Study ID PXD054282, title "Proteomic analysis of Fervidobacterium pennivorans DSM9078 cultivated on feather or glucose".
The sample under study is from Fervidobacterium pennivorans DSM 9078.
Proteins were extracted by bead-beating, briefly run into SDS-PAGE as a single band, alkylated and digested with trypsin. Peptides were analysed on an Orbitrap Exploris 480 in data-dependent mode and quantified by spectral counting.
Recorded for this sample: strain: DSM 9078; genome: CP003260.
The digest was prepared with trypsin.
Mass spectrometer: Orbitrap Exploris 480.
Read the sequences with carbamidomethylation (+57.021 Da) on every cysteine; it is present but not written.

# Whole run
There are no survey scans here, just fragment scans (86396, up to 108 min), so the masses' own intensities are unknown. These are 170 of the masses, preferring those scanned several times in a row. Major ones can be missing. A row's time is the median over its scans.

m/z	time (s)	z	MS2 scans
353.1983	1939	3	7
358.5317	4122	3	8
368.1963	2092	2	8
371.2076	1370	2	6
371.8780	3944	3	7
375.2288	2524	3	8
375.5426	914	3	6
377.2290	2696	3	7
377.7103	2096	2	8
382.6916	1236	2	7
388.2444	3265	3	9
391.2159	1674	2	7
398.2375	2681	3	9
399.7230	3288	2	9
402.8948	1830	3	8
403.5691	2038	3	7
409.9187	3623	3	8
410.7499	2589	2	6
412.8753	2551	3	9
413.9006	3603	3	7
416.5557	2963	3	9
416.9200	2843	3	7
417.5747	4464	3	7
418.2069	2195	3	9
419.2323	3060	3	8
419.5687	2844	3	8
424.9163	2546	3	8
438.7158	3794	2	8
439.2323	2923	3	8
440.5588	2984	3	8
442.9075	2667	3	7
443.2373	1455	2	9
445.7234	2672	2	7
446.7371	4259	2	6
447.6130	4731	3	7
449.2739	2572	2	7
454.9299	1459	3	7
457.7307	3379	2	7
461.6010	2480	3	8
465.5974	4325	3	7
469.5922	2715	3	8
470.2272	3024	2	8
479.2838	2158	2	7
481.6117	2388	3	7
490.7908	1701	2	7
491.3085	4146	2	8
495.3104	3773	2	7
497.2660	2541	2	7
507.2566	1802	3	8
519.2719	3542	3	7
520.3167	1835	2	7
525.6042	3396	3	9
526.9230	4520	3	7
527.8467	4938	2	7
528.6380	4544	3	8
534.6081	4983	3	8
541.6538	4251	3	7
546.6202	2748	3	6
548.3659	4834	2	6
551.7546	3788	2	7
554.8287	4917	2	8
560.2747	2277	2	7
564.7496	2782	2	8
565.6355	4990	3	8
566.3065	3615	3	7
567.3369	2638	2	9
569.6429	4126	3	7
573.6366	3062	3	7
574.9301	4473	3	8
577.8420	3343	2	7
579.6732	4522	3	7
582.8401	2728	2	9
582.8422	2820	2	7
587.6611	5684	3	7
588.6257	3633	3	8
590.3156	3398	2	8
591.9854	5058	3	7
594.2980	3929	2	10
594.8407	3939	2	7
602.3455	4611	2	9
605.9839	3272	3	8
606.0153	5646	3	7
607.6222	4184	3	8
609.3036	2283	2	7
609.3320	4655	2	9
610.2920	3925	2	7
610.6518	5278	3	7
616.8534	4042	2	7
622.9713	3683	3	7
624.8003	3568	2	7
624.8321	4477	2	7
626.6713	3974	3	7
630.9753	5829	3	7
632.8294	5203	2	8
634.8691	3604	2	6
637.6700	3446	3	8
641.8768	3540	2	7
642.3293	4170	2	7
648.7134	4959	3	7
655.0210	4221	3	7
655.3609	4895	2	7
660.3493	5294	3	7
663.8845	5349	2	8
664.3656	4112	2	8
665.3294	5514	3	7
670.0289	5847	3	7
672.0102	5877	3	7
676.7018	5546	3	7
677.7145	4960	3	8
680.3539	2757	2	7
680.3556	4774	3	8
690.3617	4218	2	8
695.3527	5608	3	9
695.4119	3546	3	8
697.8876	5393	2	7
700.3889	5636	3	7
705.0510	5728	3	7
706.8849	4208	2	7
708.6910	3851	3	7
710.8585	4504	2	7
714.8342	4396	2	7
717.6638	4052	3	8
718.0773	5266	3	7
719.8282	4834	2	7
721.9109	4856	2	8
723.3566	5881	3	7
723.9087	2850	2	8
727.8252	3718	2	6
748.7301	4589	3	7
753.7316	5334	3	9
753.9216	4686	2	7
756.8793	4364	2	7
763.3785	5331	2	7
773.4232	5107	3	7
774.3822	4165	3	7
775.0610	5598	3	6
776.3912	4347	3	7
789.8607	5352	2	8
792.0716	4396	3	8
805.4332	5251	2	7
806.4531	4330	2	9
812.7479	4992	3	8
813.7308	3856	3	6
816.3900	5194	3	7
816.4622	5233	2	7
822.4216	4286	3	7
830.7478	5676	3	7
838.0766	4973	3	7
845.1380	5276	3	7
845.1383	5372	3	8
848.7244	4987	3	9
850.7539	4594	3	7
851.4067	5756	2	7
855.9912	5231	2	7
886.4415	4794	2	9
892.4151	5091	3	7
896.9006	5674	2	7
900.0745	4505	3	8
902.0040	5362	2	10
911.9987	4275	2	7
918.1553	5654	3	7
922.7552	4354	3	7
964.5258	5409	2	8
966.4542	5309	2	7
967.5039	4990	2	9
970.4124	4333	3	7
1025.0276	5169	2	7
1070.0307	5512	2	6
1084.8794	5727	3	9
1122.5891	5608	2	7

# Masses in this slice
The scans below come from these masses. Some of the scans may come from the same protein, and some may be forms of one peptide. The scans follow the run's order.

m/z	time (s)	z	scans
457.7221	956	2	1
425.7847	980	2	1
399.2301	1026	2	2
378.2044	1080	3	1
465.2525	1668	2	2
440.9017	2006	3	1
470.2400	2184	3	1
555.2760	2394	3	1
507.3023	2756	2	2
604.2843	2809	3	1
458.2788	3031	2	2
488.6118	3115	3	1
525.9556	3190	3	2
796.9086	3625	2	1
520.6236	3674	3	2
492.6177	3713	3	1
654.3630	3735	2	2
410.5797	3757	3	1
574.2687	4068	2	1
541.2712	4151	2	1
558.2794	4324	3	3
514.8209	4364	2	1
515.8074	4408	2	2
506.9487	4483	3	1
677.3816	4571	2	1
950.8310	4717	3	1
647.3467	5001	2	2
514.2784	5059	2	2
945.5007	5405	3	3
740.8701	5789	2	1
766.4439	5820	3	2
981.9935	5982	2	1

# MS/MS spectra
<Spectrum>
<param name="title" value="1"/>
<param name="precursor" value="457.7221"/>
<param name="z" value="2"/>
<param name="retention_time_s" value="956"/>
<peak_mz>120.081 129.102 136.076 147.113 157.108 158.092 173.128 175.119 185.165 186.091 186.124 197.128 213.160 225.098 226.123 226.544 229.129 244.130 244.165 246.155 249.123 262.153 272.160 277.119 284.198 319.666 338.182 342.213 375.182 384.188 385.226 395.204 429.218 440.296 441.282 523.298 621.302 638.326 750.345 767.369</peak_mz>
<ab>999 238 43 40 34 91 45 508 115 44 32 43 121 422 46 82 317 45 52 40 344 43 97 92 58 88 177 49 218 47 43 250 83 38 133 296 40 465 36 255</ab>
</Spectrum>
Peak annotations: 120.081 (imm. F), 136.076 (imm. Y), 157.108 (y1-H2O), 158.092 (y1-NH3), 175.119 (y1), 186.124 (int. KG), 244.130 (int. DK), 249.123 (a2), 262.153 (y4++), 277.119 (b2), 319.666 (y5++), 338.182 (y2), 375.182 (y6-H2O++), 384.188 (y6++), 395.204 (y3), 523.298 (y4), 621.302 (y5-NH3), 638.326 (y5), 750.345 (y6-NH3), 767.369 (y6)
Candidate: FEDKGYR [99%]
Source protein: Amino acid racemase (Ferpe_0789, H9UBL2)

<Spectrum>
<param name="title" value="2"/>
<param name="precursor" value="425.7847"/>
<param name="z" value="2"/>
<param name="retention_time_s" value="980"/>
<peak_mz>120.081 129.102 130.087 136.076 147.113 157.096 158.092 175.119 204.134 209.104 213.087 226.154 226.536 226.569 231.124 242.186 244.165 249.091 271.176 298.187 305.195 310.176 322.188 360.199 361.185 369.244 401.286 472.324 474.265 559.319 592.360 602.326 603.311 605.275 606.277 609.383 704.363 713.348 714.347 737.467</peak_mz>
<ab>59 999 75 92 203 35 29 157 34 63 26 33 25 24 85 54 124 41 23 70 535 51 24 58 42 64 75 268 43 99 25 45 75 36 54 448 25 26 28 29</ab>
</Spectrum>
Peak annotations: 158.092 (y1-NH3), 175.119 (y1), 242.186 (b2), 271.176 (y2-NH3), 305.195 (y5++), 322.188 (int. HAI), 369.244 (y6++), 401.286 (y3), 472.324 (y4), 592.360 (y5-NH3), 609.383 (y5)
Candidate: LKHAILR [99%]
Source protein: Amino acid racemase (Ferpe_0789, H9UBL2)

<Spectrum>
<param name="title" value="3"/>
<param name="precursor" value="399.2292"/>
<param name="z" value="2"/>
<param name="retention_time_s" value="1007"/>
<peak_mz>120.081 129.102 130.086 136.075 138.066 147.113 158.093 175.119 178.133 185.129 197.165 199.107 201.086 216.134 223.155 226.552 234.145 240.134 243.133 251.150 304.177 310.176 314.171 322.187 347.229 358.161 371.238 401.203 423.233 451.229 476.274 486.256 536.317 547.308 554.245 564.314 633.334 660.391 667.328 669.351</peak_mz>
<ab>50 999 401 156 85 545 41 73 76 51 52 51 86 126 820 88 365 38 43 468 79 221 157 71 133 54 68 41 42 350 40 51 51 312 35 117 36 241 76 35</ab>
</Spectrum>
Peak annotations: 129.102 (y1-H2O), 130.086 (y1-NH3), 147.113 (y1), 185.129 (int. IA), 201.086 (int. AE), 216.134 (y2-H2O), 223.155 (a2), 234.145 (y2), 243.133 (int. EL), 251.150 (b2), 304.177 (b3-H2O), 314.171 (int. IAE), 322.187 (b3), 347.229 (y3), 401.203 (int. AELS), 423.233 (a4), 451.229 (b4), 476.274 (y4), 536.317 (a5), 547.308 (y5), 564.314 (b5), 633.334 (b6-H2O), 660.391 (y6)
Candidate: HIAELSK [99%]
Source protein: Cysteine desulfurase (Ferpe_1680, H9UDZ5)

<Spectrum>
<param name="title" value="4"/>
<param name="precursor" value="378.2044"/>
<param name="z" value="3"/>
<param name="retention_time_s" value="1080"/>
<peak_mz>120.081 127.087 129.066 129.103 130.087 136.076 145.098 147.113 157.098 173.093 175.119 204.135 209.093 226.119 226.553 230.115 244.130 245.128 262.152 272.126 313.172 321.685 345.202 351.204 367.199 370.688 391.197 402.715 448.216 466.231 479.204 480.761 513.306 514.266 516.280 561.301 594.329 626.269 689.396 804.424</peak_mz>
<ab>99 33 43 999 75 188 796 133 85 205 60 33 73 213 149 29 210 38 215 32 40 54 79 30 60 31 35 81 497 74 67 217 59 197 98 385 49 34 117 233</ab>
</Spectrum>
Peak annotations: 129.066 (int. AG), 129.103 (int. GV-CO), 145.098 (a2), 157.098 (int. GV), 173.093 (b2), 175.119 (y1), 230.115 (b3), 244.130 (int. DK), 245.128 (y2-NH3), 262.152 (y2), 272.126 (int. GVD), 345.202 (y6++), 391.197 (y3), 402.715 (y7++), 448.216 (y4), 480.761 (y9++), 516.280 (y10++), 561.301 (y5), 689.396 (y6), 804.424 (y7)
Candidate: TAGVDKIGESR [99%]
Source protein: Amino acid racemase (Ferpe_0789, H9UBL2)

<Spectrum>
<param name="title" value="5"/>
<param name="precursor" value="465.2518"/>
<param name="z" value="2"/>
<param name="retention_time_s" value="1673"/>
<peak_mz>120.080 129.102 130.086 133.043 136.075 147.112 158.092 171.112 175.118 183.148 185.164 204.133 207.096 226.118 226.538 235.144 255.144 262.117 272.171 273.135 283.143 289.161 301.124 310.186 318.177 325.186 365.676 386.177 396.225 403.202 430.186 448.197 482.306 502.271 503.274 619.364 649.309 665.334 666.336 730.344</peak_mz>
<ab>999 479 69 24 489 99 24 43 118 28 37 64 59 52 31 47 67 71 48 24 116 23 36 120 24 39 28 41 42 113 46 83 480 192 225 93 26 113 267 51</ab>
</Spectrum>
Peak annotations: none made
Candidate: not identified

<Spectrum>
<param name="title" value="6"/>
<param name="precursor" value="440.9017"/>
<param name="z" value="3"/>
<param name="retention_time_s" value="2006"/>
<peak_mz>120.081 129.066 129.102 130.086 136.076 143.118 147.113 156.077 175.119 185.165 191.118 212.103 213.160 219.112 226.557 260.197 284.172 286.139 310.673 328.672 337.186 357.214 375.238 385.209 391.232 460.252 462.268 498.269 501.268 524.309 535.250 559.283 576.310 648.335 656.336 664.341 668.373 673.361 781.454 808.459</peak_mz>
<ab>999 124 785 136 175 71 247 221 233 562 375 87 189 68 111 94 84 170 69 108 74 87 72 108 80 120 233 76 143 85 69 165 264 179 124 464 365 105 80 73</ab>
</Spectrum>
Peak annotations: 120.081 (imm. F), 175.119 (y1), 328.672 (y6-NH3++), 337.186 (y6++), 357.214 (int. KID), 375.238 (y3), 462.268 (y4), 501.268 (b5), 559.283 (y5-NH3), 576.310 (y5), 648.335 (b6), 656.336 (y6-NH3), 673.361 (y6)
Candidate: GSKIDFPNSTVR [99%]
Source protein: Cysteine desulfurase (Ferpe_1680, H9UDZ5)

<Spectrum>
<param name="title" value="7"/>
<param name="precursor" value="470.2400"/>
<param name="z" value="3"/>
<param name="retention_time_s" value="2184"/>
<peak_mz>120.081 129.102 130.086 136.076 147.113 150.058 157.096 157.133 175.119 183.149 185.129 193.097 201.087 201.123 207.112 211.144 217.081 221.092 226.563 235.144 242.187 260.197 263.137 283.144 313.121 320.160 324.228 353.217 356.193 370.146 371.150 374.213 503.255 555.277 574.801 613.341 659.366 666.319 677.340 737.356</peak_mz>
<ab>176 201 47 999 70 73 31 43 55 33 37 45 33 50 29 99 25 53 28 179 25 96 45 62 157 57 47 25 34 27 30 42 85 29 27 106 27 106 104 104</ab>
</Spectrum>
Peak annotations: 136.076 (imm. Y), 157.133 (a2), 175.119 (y1), 185.129 (b2), 201.087 (int. EA), 201.123 (int. TV), 217.081 (int. SE), 374.213 (y3), 503.255 (y4), 555.277 (b6-H2O), 666.319 (y5), 737.356 (y6)
Candidate: LASEATVAYEQAR [99%]
Source protein: Cysteine desulfurase (Ferpe_1680, H9UDZ5)

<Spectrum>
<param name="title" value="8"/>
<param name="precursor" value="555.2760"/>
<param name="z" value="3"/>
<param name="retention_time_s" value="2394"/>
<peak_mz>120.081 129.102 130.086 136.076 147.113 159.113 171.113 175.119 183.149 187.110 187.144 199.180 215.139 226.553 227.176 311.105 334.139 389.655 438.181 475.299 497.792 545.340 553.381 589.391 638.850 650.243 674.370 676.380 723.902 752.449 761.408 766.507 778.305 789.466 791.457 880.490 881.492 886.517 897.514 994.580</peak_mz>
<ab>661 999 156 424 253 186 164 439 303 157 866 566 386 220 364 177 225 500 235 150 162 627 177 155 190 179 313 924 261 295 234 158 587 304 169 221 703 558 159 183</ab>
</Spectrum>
Peak annotations: 175.119 (y1), 389.655 (b7++), 438.181 (b8++), 545.340 (y5), 650.243 (b6), 676.380 (y6), 778.305 (b7), 789.466 (y7), 886.517 (y8)
Candidate: SGHHCAQPLMSVLAR [90%]
Source protein: Cysteine desulfurase (Ferpe_1680, H9UDZ5)

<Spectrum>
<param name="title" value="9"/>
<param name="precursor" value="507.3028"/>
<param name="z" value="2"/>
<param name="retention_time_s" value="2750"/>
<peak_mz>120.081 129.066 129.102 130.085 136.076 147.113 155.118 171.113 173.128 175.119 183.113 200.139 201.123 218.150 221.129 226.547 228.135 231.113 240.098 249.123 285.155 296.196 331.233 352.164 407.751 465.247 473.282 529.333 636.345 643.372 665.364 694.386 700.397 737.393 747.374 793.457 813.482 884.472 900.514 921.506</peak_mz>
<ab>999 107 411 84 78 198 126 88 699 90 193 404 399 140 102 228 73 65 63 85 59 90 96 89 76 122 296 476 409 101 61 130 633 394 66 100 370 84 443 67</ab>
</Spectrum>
Peak annotations: 129.102 (y1-H2O), 130.085 (y1-NH3), 147.113 (y1), 171.113 (int. LG), 173.128 (a2), 183.113 (b2-H2O), 200.139 (y2-H2O), 201.123 (b2), 218.150 (y2), 285.155 (int. LGN), 296.196 (b3-H2O), 331.233 (y3), 529.333 (y5), 643.372 (y6), 665.364 (b7-H2O), 700.397 (y7), 813.482 (y8), 900.514 (y9)
Candidate: LSLGNPTIAK [99%]
Source protein: Amino acid racemase (Ferpe_0789, H9UBL2)

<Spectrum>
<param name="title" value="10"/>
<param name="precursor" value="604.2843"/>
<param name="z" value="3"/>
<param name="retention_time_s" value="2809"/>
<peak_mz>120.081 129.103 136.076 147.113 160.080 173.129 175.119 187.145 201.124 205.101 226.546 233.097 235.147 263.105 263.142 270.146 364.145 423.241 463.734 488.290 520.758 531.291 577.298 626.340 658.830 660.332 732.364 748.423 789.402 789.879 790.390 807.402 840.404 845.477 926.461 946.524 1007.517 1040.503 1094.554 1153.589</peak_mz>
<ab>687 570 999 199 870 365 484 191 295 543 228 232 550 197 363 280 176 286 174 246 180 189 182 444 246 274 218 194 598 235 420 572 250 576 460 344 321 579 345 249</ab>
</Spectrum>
Peak annotations: 120.081 (imm. F), 136.076 (imm. Y), 175.119 (y1), 205.101 (a2), 233.097 (b2), 263.105 (int. DF), 463.734 (y7++), 520.758 (y8++), 577.298 (y9++), 626.340 (y5), 658.830 (y10++), 732.364 (y11++), 789.402 (y6), 789.879 (y12++), 840.404 (y13++), 926.461 (y7), 1040.503 (y8), 1153.589 (y9)
Candidate: MTDFYLNHYSNIHR [99%]
Source protein: Cysteine desulfurase (Ferpe_1680, H9UDZ5)
Probable second peptide in the scan: ISSLFENAQAK/2 at m/z 604.32, with 147.113 (y1), 201.124 (b2), 531.291 (y5), 660.332 (y6), 807.402 (y7), 1007.517 (y9), 1094.554 (y10)

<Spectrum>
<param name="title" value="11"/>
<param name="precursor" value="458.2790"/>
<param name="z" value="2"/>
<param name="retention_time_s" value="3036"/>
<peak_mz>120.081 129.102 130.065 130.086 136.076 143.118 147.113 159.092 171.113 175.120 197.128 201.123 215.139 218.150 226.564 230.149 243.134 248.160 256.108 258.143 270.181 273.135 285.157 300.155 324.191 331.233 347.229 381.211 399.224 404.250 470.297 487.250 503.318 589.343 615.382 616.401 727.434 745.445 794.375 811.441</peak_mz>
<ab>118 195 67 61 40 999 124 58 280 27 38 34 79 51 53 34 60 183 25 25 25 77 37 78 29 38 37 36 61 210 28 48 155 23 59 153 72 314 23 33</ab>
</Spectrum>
Peak annotations: 129.102 (y1-H2O), 130.086 (y1-NH3), 143.118 (a2), 147.113 (y1), 171.113 (b2), 201.123 (int. VT), 215.139 (int. IE-CO), 230.149 (y2-H2O), 243.134 (int. IE), 248.160 (y2), 258.143 (int. GVT), 270.181 (int. LVG), 300.155 (b3), 347.229 (y3), 399.224 (int. ELVG), 404.250 (y4), 503.318 (y5), 616.401 (y6), 727.434 (y7-H2O), 745.445 (y7)
Candidate: GIELVGVTK [99%]
Source protein: Amino acid racemase (Ferpe_0789, H9UBL2)

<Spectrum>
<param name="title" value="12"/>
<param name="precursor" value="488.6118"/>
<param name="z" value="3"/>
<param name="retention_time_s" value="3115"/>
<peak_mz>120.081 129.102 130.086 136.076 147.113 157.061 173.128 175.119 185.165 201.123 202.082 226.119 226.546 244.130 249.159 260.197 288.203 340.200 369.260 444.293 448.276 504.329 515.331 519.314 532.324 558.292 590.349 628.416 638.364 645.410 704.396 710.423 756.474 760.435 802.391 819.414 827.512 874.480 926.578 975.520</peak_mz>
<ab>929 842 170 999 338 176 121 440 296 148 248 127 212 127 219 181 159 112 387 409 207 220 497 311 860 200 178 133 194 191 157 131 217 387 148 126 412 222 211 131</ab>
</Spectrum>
Peak annotations: 129.102 (y1-H2O), 130.086 (y1-NH3), 136.076 (imm. Y), 147.113 (y1), 260.197 (y2), 369.260 (b3), 448.276 (y4), 504.329 (a4), 519.314 (y5), 532.324 (b4), 590.349 (y6), 645.410 (b5), 704.396 (y7), 760.435 (b6), 802.391 (y8-NH3), 819.414 (y8), 874.480 (b7)
Candidate: RLVYLDNAASTLK [99%]
Source protein: Cysteine desulfurase (Ferpe_1680, H9UDZ5)

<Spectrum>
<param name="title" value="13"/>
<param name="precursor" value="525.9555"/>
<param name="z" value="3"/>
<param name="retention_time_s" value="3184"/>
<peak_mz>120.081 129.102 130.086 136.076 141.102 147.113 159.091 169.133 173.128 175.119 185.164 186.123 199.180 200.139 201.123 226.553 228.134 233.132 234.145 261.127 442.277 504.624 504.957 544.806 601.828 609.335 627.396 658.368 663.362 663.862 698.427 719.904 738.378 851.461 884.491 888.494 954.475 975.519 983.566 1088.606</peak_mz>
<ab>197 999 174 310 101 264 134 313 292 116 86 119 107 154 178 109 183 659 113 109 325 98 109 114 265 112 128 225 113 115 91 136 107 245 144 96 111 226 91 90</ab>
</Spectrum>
Peak annotations: 129.102 (y1-H2O), 130.086 (y1-NH3), 147.113 (y1), 233.132 (a2), 234.145 (y2), 261.127 (b2), 504.624 (p-CH4SO+++), 504.957 (p-CH4SO+++ isotope), 544.806 (y10++), 601.828 (y11++), 658.368 (y12++), 888.494 (y8), 975.519 (y9), 1088.606 (y10)
Candidate: M[Oxidation]IINLSAIRENASK [99%]
Source protein: Amino acid racemase (Ferpe_0789, H9UBL2)
Probable second peptide in the scan: KWYLVDAAGKPLGR/3 at m/z 525.30, with 175.119 (y1), 442.277 (y4), 627.396 (y6), 698.427 (y7), 884.491 (y9), 983.566 (y10)

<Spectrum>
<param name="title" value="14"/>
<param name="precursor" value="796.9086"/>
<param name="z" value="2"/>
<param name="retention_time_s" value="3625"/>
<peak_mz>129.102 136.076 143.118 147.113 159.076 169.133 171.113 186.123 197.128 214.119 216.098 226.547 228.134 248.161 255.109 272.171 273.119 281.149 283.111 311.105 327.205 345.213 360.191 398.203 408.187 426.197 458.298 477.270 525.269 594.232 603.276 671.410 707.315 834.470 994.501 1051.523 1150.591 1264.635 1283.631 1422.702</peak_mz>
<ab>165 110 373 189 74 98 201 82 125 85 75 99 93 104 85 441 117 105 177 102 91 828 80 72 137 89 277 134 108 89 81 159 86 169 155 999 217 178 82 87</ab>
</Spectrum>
Peak annotations: 129.102 (y1-H2O), 136.076 (imm. Y), 143.118 (a2), 147.113 (y1), 159.076 (int. GT), 171.113 (b2), 186.123 (int. NV-CO), 214.119 (int. NV), 216.098 (int. TN), 228.134 (b3), 248.161 (y2), 255.109 (int. GTN-H2O), 273.119 (int. GTN), 327.205 (y3-H2O), 345.213 (y3), 426.197 (b5-NH3), 458.298 (y4), 525.269 (b6-NH3), 671.410 (y7), 834.470 (y8), 994.501 (y9), 1051.523 (y10), 1150.591 (y11), 1264.635 (y12), 1422.702 (y14)
Candidate: GIGTNVGCYGGVLPTK [99%]
Source protein: Amino acid racemase (Ferpe_0789, H9UBL2)

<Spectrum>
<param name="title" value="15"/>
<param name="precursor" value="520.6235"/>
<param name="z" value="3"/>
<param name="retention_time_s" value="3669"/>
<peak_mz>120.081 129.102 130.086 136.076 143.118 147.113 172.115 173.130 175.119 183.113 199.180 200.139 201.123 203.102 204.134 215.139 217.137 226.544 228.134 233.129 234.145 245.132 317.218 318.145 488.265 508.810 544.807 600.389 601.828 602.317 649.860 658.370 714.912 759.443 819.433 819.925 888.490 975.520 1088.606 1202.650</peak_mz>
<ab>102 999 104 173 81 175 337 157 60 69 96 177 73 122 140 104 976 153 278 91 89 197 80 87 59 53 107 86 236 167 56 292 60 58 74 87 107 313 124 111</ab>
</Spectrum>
Relative to scan 13, this peptide measures about 16.00 Da lighter. Shared peaks include scan 13's y1, y2, y8, y9, y10, y10++, y11++ and y12++. Shifted by that mass: that scan's b2 to 245.132.
Peak annotations: 129.102 (y1-H2O), 130.086 (y1-NH3), 147.113 (y1), 173.130 (int. LS-CO), 183.113 (int. LS-H2O), 200.139 (int. IN-CO), 201.123 (int. LS), 217.137 (a2), 228.134 (int. IN), 234.145 (y2), 245.132 (b2), 488.265 (y9++), 544.807 (y10++), 601.828 (y11++), 649.860 (y12-NH3++), 658.370 (y12++), 714.912 (y13++), 888.490 (y8), 975.520 (y9), 1088.606 (y10), 1202.650 (y11)
Candidate: MIINLSAIRENASK [99%]
Source protein: Amino acid racemase (Ferpe_0789, H9UBL2)

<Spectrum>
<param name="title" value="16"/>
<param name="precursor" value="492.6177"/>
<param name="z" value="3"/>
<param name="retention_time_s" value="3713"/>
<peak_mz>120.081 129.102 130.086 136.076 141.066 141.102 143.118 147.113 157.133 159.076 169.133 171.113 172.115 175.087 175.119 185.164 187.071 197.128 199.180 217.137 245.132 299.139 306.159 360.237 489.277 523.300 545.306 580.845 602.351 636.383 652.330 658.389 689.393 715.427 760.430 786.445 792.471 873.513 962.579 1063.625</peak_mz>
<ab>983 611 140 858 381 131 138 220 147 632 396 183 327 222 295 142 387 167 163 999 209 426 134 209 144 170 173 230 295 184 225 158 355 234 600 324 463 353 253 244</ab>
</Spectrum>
Peak annotations: 136.076 (imm. Y), 175.119 (y1), 217.137 (a2), 245.132 (b2), 360.237 (y3), 523.300 (y4), 580.845 (y11++), 636.383 (y5), 792.471 (y7), 962.579 (y9), 1063.625 (y10)
Candidate: MIAPTGIGVLYGKR [99%]
Source protein: Cysteine desulfurase (Ferpe_1680, H9UDZ5)

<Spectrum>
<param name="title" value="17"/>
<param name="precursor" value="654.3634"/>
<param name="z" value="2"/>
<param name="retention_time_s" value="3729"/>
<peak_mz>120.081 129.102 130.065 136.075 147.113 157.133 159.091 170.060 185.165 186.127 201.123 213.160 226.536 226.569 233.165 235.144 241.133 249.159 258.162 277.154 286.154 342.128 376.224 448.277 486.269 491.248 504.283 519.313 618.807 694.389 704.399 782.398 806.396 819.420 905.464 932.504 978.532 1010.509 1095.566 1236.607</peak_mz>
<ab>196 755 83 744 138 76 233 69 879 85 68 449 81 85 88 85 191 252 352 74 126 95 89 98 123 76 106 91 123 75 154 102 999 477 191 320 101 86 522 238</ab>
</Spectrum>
Relative to scan 12, this peptide measures about 156.10 Da lighter. Recurring here: scan 12's y1, y4, y5, y7 and y8. Shifted by that mass: scan 12's b3 to 213.160 (b2 here), b4 to 376.224 (b3 here).
Peak annotations: 129.102 (y1-H2O), 136.075 (imm. Y), 147.113 (y1), 185.165 (a2), 213.160 (b2), 249.159 (int. YL-CO), 277.154 (int. YL), 376.224 (b3), 448.277 (y4), 519.313 (y5), 704.399 (y7), 819.420 (y8), 932.504 (y9), 1095.566 (y10)
Candidate: LVYLDNAASTLK [99%]
Source protein: Cysteine desulfurase (Ferpe_1680, H9UDZ5)
Probable second peptide in the scan: WVALSGNPEDIYKTDQK/3 at m/z 655.33, with 286.154 (b2), 491.248 (y4), 782.398 (y6), 1010.509 (y8), 1236.607 (y10)

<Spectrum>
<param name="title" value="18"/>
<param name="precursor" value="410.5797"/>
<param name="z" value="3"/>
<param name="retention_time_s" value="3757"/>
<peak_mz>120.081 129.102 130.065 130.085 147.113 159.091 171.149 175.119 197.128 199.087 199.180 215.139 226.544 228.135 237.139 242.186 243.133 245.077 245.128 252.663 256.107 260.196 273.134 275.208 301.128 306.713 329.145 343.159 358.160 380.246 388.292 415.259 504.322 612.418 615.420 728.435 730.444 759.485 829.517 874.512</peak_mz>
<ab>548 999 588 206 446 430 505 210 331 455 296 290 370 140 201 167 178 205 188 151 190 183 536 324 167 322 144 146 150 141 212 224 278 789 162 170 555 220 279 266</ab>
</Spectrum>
Peak annotations: 120.081 (imm. F), 175.119 (y1), 199.180 (a2), 306.713 (y5++), 358.160 (int. LED), 380.246 (y6++), 612.418 (y5), 759.485 (y6), 874.512 (y7)
Candidate: ILEDFPVLKR [90%]
Source protein: Cysteine desulfurase (Ferpe_1680, H9UDZ5)
Probable second peptide in the scan: NWVVDNLIKK/3 at m/z 410.24, with 147.113 (y1), 275.208 (y2), 301.128 (b2), 388.292 (y3), 615.420 (y5), 730.444 (y6), 829.517 (y7)

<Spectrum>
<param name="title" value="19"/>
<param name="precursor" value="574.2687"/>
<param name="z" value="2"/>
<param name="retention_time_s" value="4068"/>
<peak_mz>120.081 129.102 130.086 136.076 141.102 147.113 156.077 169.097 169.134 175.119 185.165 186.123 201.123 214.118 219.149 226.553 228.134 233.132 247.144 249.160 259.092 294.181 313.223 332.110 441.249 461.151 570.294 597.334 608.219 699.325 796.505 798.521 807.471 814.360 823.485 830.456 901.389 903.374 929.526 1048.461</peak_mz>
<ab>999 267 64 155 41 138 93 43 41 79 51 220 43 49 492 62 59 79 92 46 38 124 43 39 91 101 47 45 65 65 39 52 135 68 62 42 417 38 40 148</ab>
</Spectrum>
Peak annotations: 120.081 (imm. F), 129.102 (y1-H2O), 130.086 (y1-NH3), 147.113 (y1), 219.149 (a2), 247.144 (b2), 259.092 (int. EE), 294.181 (y2), 332.110 (int. SDE), 441.249 (y3), 461.151 (int. SDEE), 570.294 (y4), 814.360 (y6), 901.389 (y7), 1048.461 (y8)
Candidate: VFSDEEFFK [99%]
Source protein: Cysteine desulfurase (Ferpe_1680, H9UDZ5)

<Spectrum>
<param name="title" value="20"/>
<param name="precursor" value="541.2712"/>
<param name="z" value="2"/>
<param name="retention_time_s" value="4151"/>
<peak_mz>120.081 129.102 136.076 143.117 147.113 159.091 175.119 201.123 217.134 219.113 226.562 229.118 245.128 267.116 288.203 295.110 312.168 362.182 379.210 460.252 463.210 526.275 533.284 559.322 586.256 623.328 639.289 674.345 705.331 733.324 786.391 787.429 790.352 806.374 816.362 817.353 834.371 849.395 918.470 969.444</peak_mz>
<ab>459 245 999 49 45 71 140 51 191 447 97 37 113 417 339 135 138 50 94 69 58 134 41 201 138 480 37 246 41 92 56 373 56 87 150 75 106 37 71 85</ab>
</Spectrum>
Peak annotations: 136.076 (imm. Y), 175.119 (y1), 201.123 (int. ID-CO), 229.118 (int. ID), 267.116 (a2), 288.203 (y2), 295.110 (b2), 460.252 (y4), 559.322 (y5), 674.345 (y6), 787.429 (y7), 918.470 (y8)
Candidate: YMIDVGDLR [99%]
Source protein: Amino acid racemase (Ferpe_0789, H9UBL2)

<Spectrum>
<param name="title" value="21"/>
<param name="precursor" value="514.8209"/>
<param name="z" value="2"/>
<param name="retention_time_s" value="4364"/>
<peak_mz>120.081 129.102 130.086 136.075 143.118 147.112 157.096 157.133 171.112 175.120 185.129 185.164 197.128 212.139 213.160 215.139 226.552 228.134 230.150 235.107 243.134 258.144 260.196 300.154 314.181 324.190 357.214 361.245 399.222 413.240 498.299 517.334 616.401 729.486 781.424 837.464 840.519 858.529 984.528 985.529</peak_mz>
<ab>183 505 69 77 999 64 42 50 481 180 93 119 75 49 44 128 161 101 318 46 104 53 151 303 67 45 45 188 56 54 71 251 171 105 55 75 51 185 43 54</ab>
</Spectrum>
Against scan 11, the neutral mass is about 113.08 Da heavier. Recurring here: that scan's b2 and b3. Shifted by that mass: that scan's y1 to 260.196 (y2 here), y2 to 361.245 (y3 here), y4 to 517.334 (y5 here), y5 to 616.401 (y6 here), y6 to 729.486 (y7 here).
Peak annotations: 129.102 (int. VG-CO), 143.118 (a2), 157.096 (int. VG), 171.112 (b2), 185.164 (int. LV-CO), 212.139 (int. TK-H2O), 213.160 (int. LV), 215.139 (int. IE-CO), 230.150 (int. TK), 243.134 (int. IE), 258.144 (int. GVT), 260.196 (y2), 300.154 (b3), 357.214 (int. VGVT), 361.245 (y3), 399.222 (int. ELVG), 413.240 (b4), 517.334 (y5), 616.401 (y6), 729.486 (y7), 840.519 (y8-H2O), 858.529 (y8)
Candidate: GIELVGVTKL [99%]
Source protein: Amino acid racemase (Ferpe_0789, H9UBL2)

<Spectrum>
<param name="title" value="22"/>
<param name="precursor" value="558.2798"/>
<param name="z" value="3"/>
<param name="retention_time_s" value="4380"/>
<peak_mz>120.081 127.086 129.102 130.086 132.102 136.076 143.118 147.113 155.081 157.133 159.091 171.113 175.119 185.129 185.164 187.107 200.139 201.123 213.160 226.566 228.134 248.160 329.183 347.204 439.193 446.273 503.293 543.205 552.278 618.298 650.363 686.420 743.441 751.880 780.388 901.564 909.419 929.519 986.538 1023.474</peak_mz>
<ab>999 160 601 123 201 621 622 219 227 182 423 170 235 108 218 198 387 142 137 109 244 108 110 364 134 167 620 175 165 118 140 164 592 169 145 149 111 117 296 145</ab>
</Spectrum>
Peak annotations: 120.081 (imm. F), 175.119 (y1), 187.107 (a2), 228.134 (int. GVA), 329.183 (int. GVAT), 347.204 (y3), 439.193 (b4), 446.273 (y4), 503.293 (y5), 552.278 (b5), 650.363 (y6), 780.388 (b7), 1023.474 (b9)
Candidate: DVSHILDENFGVATR [99%]
Source protein: Cysteine desulfurase (Ferpe_1680, H9UDZ5)

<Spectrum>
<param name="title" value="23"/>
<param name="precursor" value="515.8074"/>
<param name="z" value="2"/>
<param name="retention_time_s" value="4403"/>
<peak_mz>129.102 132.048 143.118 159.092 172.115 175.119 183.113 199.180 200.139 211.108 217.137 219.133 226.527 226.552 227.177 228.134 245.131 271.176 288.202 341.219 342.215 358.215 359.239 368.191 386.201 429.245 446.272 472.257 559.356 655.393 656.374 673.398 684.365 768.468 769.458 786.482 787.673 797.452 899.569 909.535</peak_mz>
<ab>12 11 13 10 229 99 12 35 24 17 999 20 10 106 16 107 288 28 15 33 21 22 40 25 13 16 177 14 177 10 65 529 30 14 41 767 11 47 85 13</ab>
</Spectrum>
Relative to scan 15, this peptide measures about 529.25 Da lighter. The peaks in common include scan 15's b2. Shifted by that mass: scan 15's y8 to 359.239 (y3 here), y9 to 446.272 (y4 here), y10 to 559.356 (y5 here), y11 to 673.398 (y6 here).
Peak annotations: 175.119 (y1), 199.180 (int. II-CO), 200.139 (int. IN-CO), 217.137 (a2), 227.177 (int. II), 228.134 (int. IN), 245.131 (b2), 271.176 (y2-NH3), 288.202 (y2), 341.219 (int. IIN), 342.215 (y3-NH3), 358.215 (b3), 359.239 (y3), 386.201 (int. NLSA), 429.245 (y4-NH3), 446.272 (y4), 472.257 (b4), 559.356 (y5), 655.393 (y6-H2O), 656.374 (y6-NH3), 673.398 (y6), 768.468 (y7-H2O), 769.458 (y7-NH3), 786.482 (y7), 899.569 (y8)
Candidate: MIINLSAIR [99%]
Source protein: Amino acid racemase (Ferpe_0789, H9UBL2)

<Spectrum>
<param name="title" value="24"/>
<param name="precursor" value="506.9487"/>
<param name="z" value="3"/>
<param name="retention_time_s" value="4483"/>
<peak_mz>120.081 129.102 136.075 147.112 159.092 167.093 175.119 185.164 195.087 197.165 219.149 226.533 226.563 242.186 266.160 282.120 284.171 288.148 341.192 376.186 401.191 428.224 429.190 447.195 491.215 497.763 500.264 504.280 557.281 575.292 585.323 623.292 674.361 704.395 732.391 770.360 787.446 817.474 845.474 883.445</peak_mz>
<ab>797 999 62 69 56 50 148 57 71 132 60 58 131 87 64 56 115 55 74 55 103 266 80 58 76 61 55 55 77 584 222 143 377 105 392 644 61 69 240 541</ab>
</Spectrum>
Peak annotations: 120.081 (imm. F), 129.102 (y1-H2O), 147.112 (y1), 167.093 (int. GH-CO), 195.087 (int. GH), 242.186 (b2), 266.160 (y2-H2O), 282.120 (int. SGH), 284.171 (y2), 288.148 (y5++), 341.192 (y3), 376.186 (int. IDF), 428.224 (y4), 429.190 (int. FSGH), 491.215 (int. DIDF), 557.281 (y5-H2O), 575.292 (y5), 585.323 (b5), 674.361 (y6), 704.395 (a6), 732.391 (b6), 787.446 (y7), 817.474 (a7), 845.474 (b7)
Candidate: KLDIDFLVFSGHK [99%]
Source protein: Cysteine desulfurase (Ferpe_1680, H9UDZ5)
Probable second peptide in the scan: KLFDWFR/2 at m/z 506.27, with 175.119 (y1), 504.280 (b4), 623.292 (y4), 770.360 (y5), 883.445 (y6)

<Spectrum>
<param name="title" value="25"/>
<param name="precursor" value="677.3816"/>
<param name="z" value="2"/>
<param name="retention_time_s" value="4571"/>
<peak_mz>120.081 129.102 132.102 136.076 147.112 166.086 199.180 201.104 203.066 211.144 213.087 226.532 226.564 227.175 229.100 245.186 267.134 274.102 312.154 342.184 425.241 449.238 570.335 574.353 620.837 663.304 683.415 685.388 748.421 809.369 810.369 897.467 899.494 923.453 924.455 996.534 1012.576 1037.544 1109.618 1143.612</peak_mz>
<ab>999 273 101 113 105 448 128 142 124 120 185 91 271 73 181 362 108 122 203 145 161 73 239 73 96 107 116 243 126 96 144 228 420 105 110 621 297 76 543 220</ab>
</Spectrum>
Peak annotations: 211.144 (b2), 342.184 (b3), 570.335 (y5), 620.837 (y11++), 683.415 (y6), 899.494 (y8), 1012.576 (y9), 1143.612 (y10)
Candidate: IPMLSEIPQAVR [99%]
Source protein: Amino acid racemase (Ferpe_0789, H9UBL2)

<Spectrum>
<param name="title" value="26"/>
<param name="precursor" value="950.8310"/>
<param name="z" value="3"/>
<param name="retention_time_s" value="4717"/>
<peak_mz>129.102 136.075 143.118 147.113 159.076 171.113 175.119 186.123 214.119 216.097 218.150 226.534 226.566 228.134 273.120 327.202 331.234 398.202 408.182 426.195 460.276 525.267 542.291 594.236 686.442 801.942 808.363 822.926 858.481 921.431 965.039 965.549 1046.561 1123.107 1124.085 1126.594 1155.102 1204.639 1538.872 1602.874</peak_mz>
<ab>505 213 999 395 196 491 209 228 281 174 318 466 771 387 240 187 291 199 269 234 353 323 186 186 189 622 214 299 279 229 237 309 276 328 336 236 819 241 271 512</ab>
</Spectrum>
Relative to scan 14, the neutral mass is about 1257.67 Da heavier. Shared peaks include that scan's b2, b3 and y1. Shifted by that mass: that scan's y3 to 1602.874 (y14 here).
Peak annotations: 129.102 (y1-H2O), 136.075 (imm. Y), 143.118 (a2), 147.113 (y1), 159.076 (int. GT), 171.113 (b2), 186.123 (int. NV-CO), 214.119 (int. NV), 216.097 (int. TN), 218.150 (y2), 228.134 (b3), 273.120 (int. GTN), 327.202 (int. PTK), 331.234 (y3), 426.195 (b5-NH3), 460.276 (y4), 525.267 (b6-NH3), 542.291 (b6), 686.442 (y6), 801.942 (y14++), 858.481 (y15++), 965.039 (y18++), 965.549 (y18++ isotope), 1046.561 (y19++), 1126.594 (y20++), 1155.102 (y21++), 1204.639 (y22++), 1538.872 (y14-CH4SO), 1602.874 (y14)
Candidate: GIGTNVGCYGGVLPTKENM[Oxidation]TVLIEIAK [99%]
Source protein: Amino acid racemase (Ferpe_0789, H9UBL2)

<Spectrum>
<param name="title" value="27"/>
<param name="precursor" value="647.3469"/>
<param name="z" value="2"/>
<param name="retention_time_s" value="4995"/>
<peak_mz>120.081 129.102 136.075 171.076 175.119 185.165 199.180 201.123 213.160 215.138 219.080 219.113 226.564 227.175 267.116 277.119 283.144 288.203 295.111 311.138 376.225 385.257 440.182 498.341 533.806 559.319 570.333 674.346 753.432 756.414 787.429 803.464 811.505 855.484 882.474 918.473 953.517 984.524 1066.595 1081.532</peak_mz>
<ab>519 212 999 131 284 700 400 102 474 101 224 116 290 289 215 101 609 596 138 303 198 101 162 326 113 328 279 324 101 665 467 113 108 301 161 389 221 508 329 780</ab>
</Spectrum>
Compared with scan 20, the neutral mass is about 212.15 Da heavier. The peaks in common include that scan's y1, y2, y5, y6, y7 and y8.
Peak annotations: 136.075 (imm. Y), 175.119 (y1), 185.165 (a2), 213.160 (b2), 267.116 (int. YM-CO), 288.203 (y2), 295.111 (int. YM), 376.225 (b3), 559.319 (y5), 674.346 (y6), 787.429 (y7), 918.473 (y8), 1081.532 (y9)
Candidate: IVYMIDVGDLR [99%]
Source protein: Amino acid racemase (Ferpe_0789, H9UBL2)

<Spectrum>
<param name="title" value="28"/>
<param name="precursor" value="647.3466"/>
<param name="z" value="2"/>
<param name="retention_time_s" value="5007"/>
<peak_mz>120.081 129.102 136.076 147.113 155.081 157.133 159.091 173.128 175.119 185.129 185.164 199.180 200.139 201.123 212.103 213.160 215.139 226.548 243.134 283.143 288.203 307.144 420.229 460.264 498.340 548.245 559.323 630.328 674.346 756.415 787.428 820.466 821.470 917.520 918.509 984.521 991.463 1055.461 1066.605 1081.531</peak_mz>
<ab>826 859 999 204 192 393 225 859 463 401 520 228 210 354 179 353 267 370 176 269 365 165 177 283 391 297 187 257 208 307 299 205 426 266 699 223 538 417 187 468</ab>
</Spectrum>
Same precursor as scan 27 and at about the same time. Recurring here: that scan's b2, y1, y2, y5, y6, y7 and y9.
Peak annotations: 136.076 (imm. Y), 175.119 (y1), 185.164 (a2), 213.160 (b2), 288.203 (y2), 559.323 (y5), 674.346 (y6), 787.428 (y7), 1081.531 (y9)
Candidate: IVYMIDVGDLR [99%]
Source protein: Amino acid racemase (Ferpe_0789, H9UBL2)

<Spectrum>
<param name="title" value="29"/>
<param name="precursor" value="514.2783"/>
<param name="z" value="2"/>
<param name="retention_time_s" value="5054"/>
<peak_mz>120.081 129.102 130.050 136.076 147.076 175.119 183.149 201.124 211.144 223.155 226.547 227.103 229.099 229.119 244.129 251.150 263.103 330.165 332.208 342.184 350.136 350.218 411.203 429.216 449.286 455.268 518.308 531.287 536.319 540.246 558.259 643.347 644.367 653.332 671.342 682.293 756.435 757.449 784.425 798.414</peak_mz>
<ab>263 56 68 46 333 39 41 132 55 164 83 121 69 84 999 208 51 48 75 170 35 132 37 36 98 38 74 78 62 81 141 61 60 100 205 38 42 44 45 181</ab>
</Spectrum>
Against scan 25, the neutral mass is about 326.21 Da lighter. Recurring here: scan 25's b2 and b3. Shifted by that mass: that scan's y5 to 244.129 (y2 here).
Peak annotations: 130.050 (y1-NH3), 147.076 (y1), 183.149 (a2), 201.124 (int. LS), 211.144 (b2), 227.103 (y2-NH3), 229.099 (int. PM), 244.129 (y2), 330.165 (int. LSE), 342.184 (b3), 429.216 (int. PMLS), 455.268 (b4), 558.259 (int. PMLSE), 643.347 (a6), 653.332 (b6-H2O), 671.342 (b6), 756.435 (a7), 784.425 (b7)
Candidate: IPMLSEIPQ [99%]
Source protein: Amino acid racemase (Ferpe_0789, H9UBL2)

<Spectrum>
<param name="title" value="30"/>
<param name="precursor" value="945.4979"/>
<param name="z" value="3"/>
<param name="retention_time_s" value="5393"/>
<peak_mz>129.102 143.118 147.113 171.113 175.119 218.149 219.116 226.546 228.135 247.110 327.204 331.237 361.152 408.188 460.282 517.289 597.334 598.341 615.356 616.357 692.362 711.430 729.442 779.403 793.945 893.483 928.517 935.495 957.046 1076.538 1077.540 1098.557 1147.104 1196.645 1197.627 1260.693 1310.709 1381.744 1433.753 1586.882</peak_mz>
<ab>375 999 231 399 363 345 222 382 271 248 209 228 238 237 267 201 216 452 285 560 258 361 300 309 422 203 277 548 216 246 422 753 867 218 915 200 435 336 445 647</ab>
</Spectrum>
Relative to scan 26, this peptide measures about 16.00 Da lighter. Shared peaks include that scan's b2, b3, y1, y2, y3 and y4. Shifted by that mass, divided by the ion's charge: scan 26's y14 to 1586.882, y14++ to 793.945, y18++ to 957.046, y21++ to 1147.104, y22++ to 1196.645.
Peak annotations: 129.102 (y1-H2O), 143.118 (a2), 147.113 (y1), 171.113 (b2), 218.149 (y2), 228.135 (b3), 327.204 (int. PTK), 331.237 (y3), 460.282 (y4), 779.403 (b16-NH3++), 793.945 (y14++), 928.517 (y17++), 957.046 (y18++), 1147.104 (y21++), 1196.645 (y22++), 1260.693 (y11), 1586.882 (y14)
Candidate: GIGTNVGCYGGVLPTKENMTVLIEIAK [90%]
Source protein: Amino acid racemase (Ferpe_0789, H9UBL2)

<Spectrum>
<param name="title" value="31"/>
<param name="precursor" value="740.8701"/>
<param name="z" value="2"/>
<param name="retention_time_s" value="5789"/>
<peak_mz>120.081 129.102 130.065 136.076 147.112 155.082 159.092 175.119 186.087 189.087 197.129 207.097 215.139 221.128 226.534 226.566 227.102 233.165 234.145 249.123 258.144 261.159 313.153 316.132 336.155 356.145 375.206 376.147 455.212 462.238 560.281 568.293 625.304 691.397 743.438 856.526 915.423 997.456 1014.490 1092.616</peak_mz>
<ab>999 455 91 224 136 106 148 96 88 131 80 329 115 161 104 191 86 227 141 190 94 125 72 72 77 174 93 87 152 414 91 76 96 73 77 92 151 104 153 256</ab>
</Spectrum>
Peak annotations: 120.081 (imm. F), 189.087 (y2-H2O), 207.097 (y2), 233.165 (a2), 261.159 (b2), 336.155 (y3-H2O), 356.145 (int. PEE), 375.206 (b3), 455.212 (int. PEEV), 560.281 (b5), 915.423 (b8), 997.456 (b9-NH3), 1014.490 (b9)
Candidate: FLNANPEEVIFTS [99%]
Source protein: Cysteine desulfurase (Ferpe_1680, H9UDZ5)

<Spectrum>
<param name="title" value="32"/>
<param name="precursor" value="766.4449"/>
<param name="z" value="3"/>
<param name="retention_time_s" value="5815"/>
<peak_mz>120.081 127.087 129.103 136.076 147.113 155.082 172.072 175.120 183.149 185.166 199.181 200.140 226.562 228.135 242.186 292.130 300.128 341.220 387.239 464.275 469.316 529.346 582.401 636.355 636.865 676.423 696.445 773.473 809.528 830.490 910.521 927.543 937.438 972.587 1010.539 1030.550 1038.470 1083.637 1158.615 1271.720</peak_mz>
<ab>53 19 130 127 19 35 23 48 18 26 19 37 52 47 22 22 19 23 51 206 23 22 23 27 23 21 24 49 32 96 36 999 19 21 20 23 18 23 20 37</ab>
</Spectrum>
Peak annotations: 120.081 (imm. F), 127.087 (int. PG-CO), 136.076 (imm. Y), 155.082 (int. PG), 172.072 (int. NG), 175.120 (y1), 200.140 (int. NI-CO), 228.135 (int. NI), 242.186 (b2), 292.130 (int. YQ), 341.220 (int. NIL), 387.239 (y6++), 464.275 (y8++), 469.316 (b4), 529.346 (y4), 582.401 (b5), 636.355 (b11++), 676.423 (y5), 696.445 (b6), 773.473 (y6), 809.528 (b7), 830.490 (y7), 910.521 (y8-NH3), 927.543 (y8), 972.587 (b8), 1083.637 (y10), 1271.720 (b11)
Candidate: LKNILNLYQNGVPGPFQLLR [99%]
Source protein: Amino acid racemase (Ferpe_0789, H9UBL2)

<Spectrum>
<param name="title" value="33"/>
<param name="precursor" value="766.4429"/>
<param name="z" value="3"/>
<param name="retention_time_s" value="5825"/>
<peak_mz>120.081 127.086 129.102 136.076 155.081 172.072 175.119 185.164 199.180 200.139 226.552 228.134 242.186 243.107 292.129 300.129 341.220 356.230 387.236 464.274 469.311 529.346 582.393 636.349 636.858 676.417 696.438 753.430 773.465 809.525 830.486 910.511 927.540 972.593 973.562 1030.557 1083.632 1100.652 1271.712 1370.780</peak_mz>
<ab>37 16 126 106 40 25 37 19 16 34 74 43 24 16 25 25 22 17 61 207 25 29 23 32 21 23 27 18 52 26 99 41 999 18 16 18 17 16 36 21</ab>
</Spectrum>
The same precursor as scan 32 and at about the same time. Recurring here: that scan's y4, y5, y6, y6++, y7, y8, y8++ and y10.
Peak annotations: 120.081 (imm. F), 127.086 (int. PG-CO), 136.076 (imm. Y), 155.081 (int. PG), 172.072 (int. NG), 175.119 (y1), 200.139 (int. NI-CO), 228.134 (int. NI), 242.186 (b2), 243.107 (int. QN), 292.129 (int. YQ), 300.129 (int. QNG), 341.220 (int. NIL), 356.230 (b3), 387.236 (y6++), 464.274 (y8++), 469.311 (b4), 529.346 (y4), 582.393 (b5), 676.417 (y5), 696.438 (b6), 773.465 (y6), 809.525 (b7), 830.486 (y7), 910.511 (y8-NH3), 927.540 (y8), 972.593 (b8), 1083.632 (y10), 1100.652 (b9), 1271.712 (b11), 1370.780 (b12)
Candidate: LKNILNLYQNGVPGPFQLLR [99%]
Source protein: Amino acid racemase (Ferpe_0789, H9UBL2)

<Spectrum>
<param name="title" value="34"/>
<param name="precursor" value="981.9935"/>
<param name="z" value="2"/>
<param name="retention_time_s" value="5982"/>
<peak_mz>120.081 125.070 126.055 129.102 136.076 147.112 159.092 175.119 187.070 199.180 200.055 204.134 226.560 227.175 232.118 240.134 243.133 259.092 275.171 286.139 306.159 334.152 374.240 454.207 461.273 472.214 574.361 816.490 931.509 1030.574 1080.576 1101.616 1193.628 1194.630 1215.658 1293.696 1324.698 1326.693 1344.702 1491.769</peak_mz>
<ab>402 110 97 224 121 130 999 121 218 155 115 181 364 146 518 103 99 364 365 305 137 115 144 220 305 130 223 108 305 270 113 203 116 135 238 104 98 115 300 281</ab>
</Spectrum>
Peak annotations: 120.081 (imm. F), 129.102 (y1-H2O), 147.112 (y1), 159.092 (imm. W), 187.070 (b2), 199.180 (int. IL-CO), 204.134 (y2), 227.175 (int. IL), 243.133 (int. EI), 275.171 (y3), 286.139 (b3), 374.240 (y4), 454.207 (b4-H2O), 461.273 (y5), 472.214 (b4), 574.361 (y6), 816.490 (y8), 931.509 (y9), 1030.574 (y10), 1101.616 (y11), 1215.658 (y12), 1326.693 (y13-H2O), 1344.702 (y13), 1491.769 (y14)
Candidate: EGVWFENAVDEILSVAGK [99%]
Source protein: Amino acid racemase (Ferpe_0789, H9UBL2)

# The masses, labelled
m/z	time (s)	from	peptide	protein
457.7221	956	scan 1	FEDKGYR	Amino acid racemase (H9UBL2)
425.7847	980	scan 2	LKHAILR	Amino acid racemase (H9UBL2)
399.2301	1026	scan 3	HIAELSK	Cysteine desulfurase (H9UDZ5)
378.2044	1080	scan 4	TAGVDKIGESR	Amino acid racemase (H9UBL2)
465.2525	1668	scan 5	not assigned	-
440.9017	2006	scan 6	GSKIDFPNSTVR	Cysteine desulfurase (H9UDZ5)
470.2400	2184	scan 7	LASEATVAYEQAR	Cysteine desulfurase (H9UDZ5)
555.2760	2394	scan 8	SGHHCAQPLMSVLAR	Cysteine desulfurase (H9UDZ5)
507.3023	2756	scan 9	LSLGNPTIAK	Amino acid racemase (H9UBL2)
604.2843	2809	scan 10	MTDFYLNHYSNIHR	Cysteine desulfurase (H9UDZ5)
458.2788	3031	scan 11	GIELVGVTK	Amino acid racemase (H9UBL2)
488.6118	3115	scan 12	RLVYLDNAASTLK	Cysteine desulfurase (H9UDZ5)
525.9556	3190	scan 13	M[Oxidation]IINLSAIRENASK	Amino acid racemase (H9UBL2)
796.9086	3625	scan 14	GIGTNVGCYGGVLPTK	Amino acid racemase (H9UBL2)
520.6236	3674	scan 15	MIINLSAIRENASK	Amino acid racemase (H9UBL2)
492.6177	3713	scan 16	MIAPTGIGVLYGKR	Cysteine desulfurase (H9UDZ5)
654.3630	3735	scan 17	LVYLDNAASTLK	Cysteine desulfurase (H9UDZ5)
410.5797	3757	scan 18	ILEDFPVLKR	Cysteine desulfurase (H9UDZ5)
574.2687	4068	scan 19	VFSDEEFFK	Cysteine desulfurase (H9UDZ5)
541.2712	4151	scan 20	YMIDVGDLR	Amino acid racemase (H9UBL2)
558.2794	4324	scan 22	DVSHILDENFGVATR	Cysteine desulfurase (H9UDZ5)
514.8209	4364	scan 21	GIELVGVTKL	Amino acid racemase (H9UBL2)
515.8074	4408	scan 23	MIINLSAIR	Amino acid racemase (H9UBL2)
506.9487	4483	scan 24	KLDIDFLVFSGHK	Cysteine desulfurase (H9UDZ5)
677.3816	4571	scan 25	IPMLSEIPQAVR	Amino acid racemase (H9UBL2)
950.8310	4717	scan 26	GIGTNVGCYGGVLPTKENM[Oxidation]TVLIEIAK	Amino acid racemase (H9UBL2)
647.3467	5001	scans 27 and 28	IVYMIDVGDLR	Amino acid racemase (H9UBL2)
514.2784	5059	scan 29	IPMLSEIPQ	Amino acid racemase (H9UBL2)
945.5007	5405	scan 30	GIGTNVGCYGGVLPTKENMTVLIEIAK	Amino acid racemase (H9UBL2)
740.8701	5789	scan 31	FLNANPEEVIFTS	Cysteine desulfurase (H9UDZ5)
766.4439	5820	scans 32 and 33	LKNILNLYQNGVPGPFQLLR	Amino acid racemase (H9UBL2)
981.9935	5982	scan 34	EGVWFENAVDEILSVAGK	Amino acid racemase (H9UBL2)

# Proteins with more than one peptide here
- Scans 1, 2, 4, 9, 11, 13, 14, 15, 20, 21, 23, 25, 26, 27, 28, 29, 30, 32, 33 and 34: 16 peptides of Amino acid racemase (Ferpe_0789, H9UBL2). These scans cover residues 11-24, 33-51, 55-97, 126-188 and 280-286 of its 362 residues.
- Scans 3, 6, 7, 8, 10, 12, 16, 17, 18, 19, 22, 24 and 31: 13 peptides of Cysteine desulfurase (Ferpe_1680, H9UDZ5). These scans cover residues 5-23, 29-41, 49-62, 67-79, 85-97, 218-244, 308-314 and 351-392 of its 419 residues.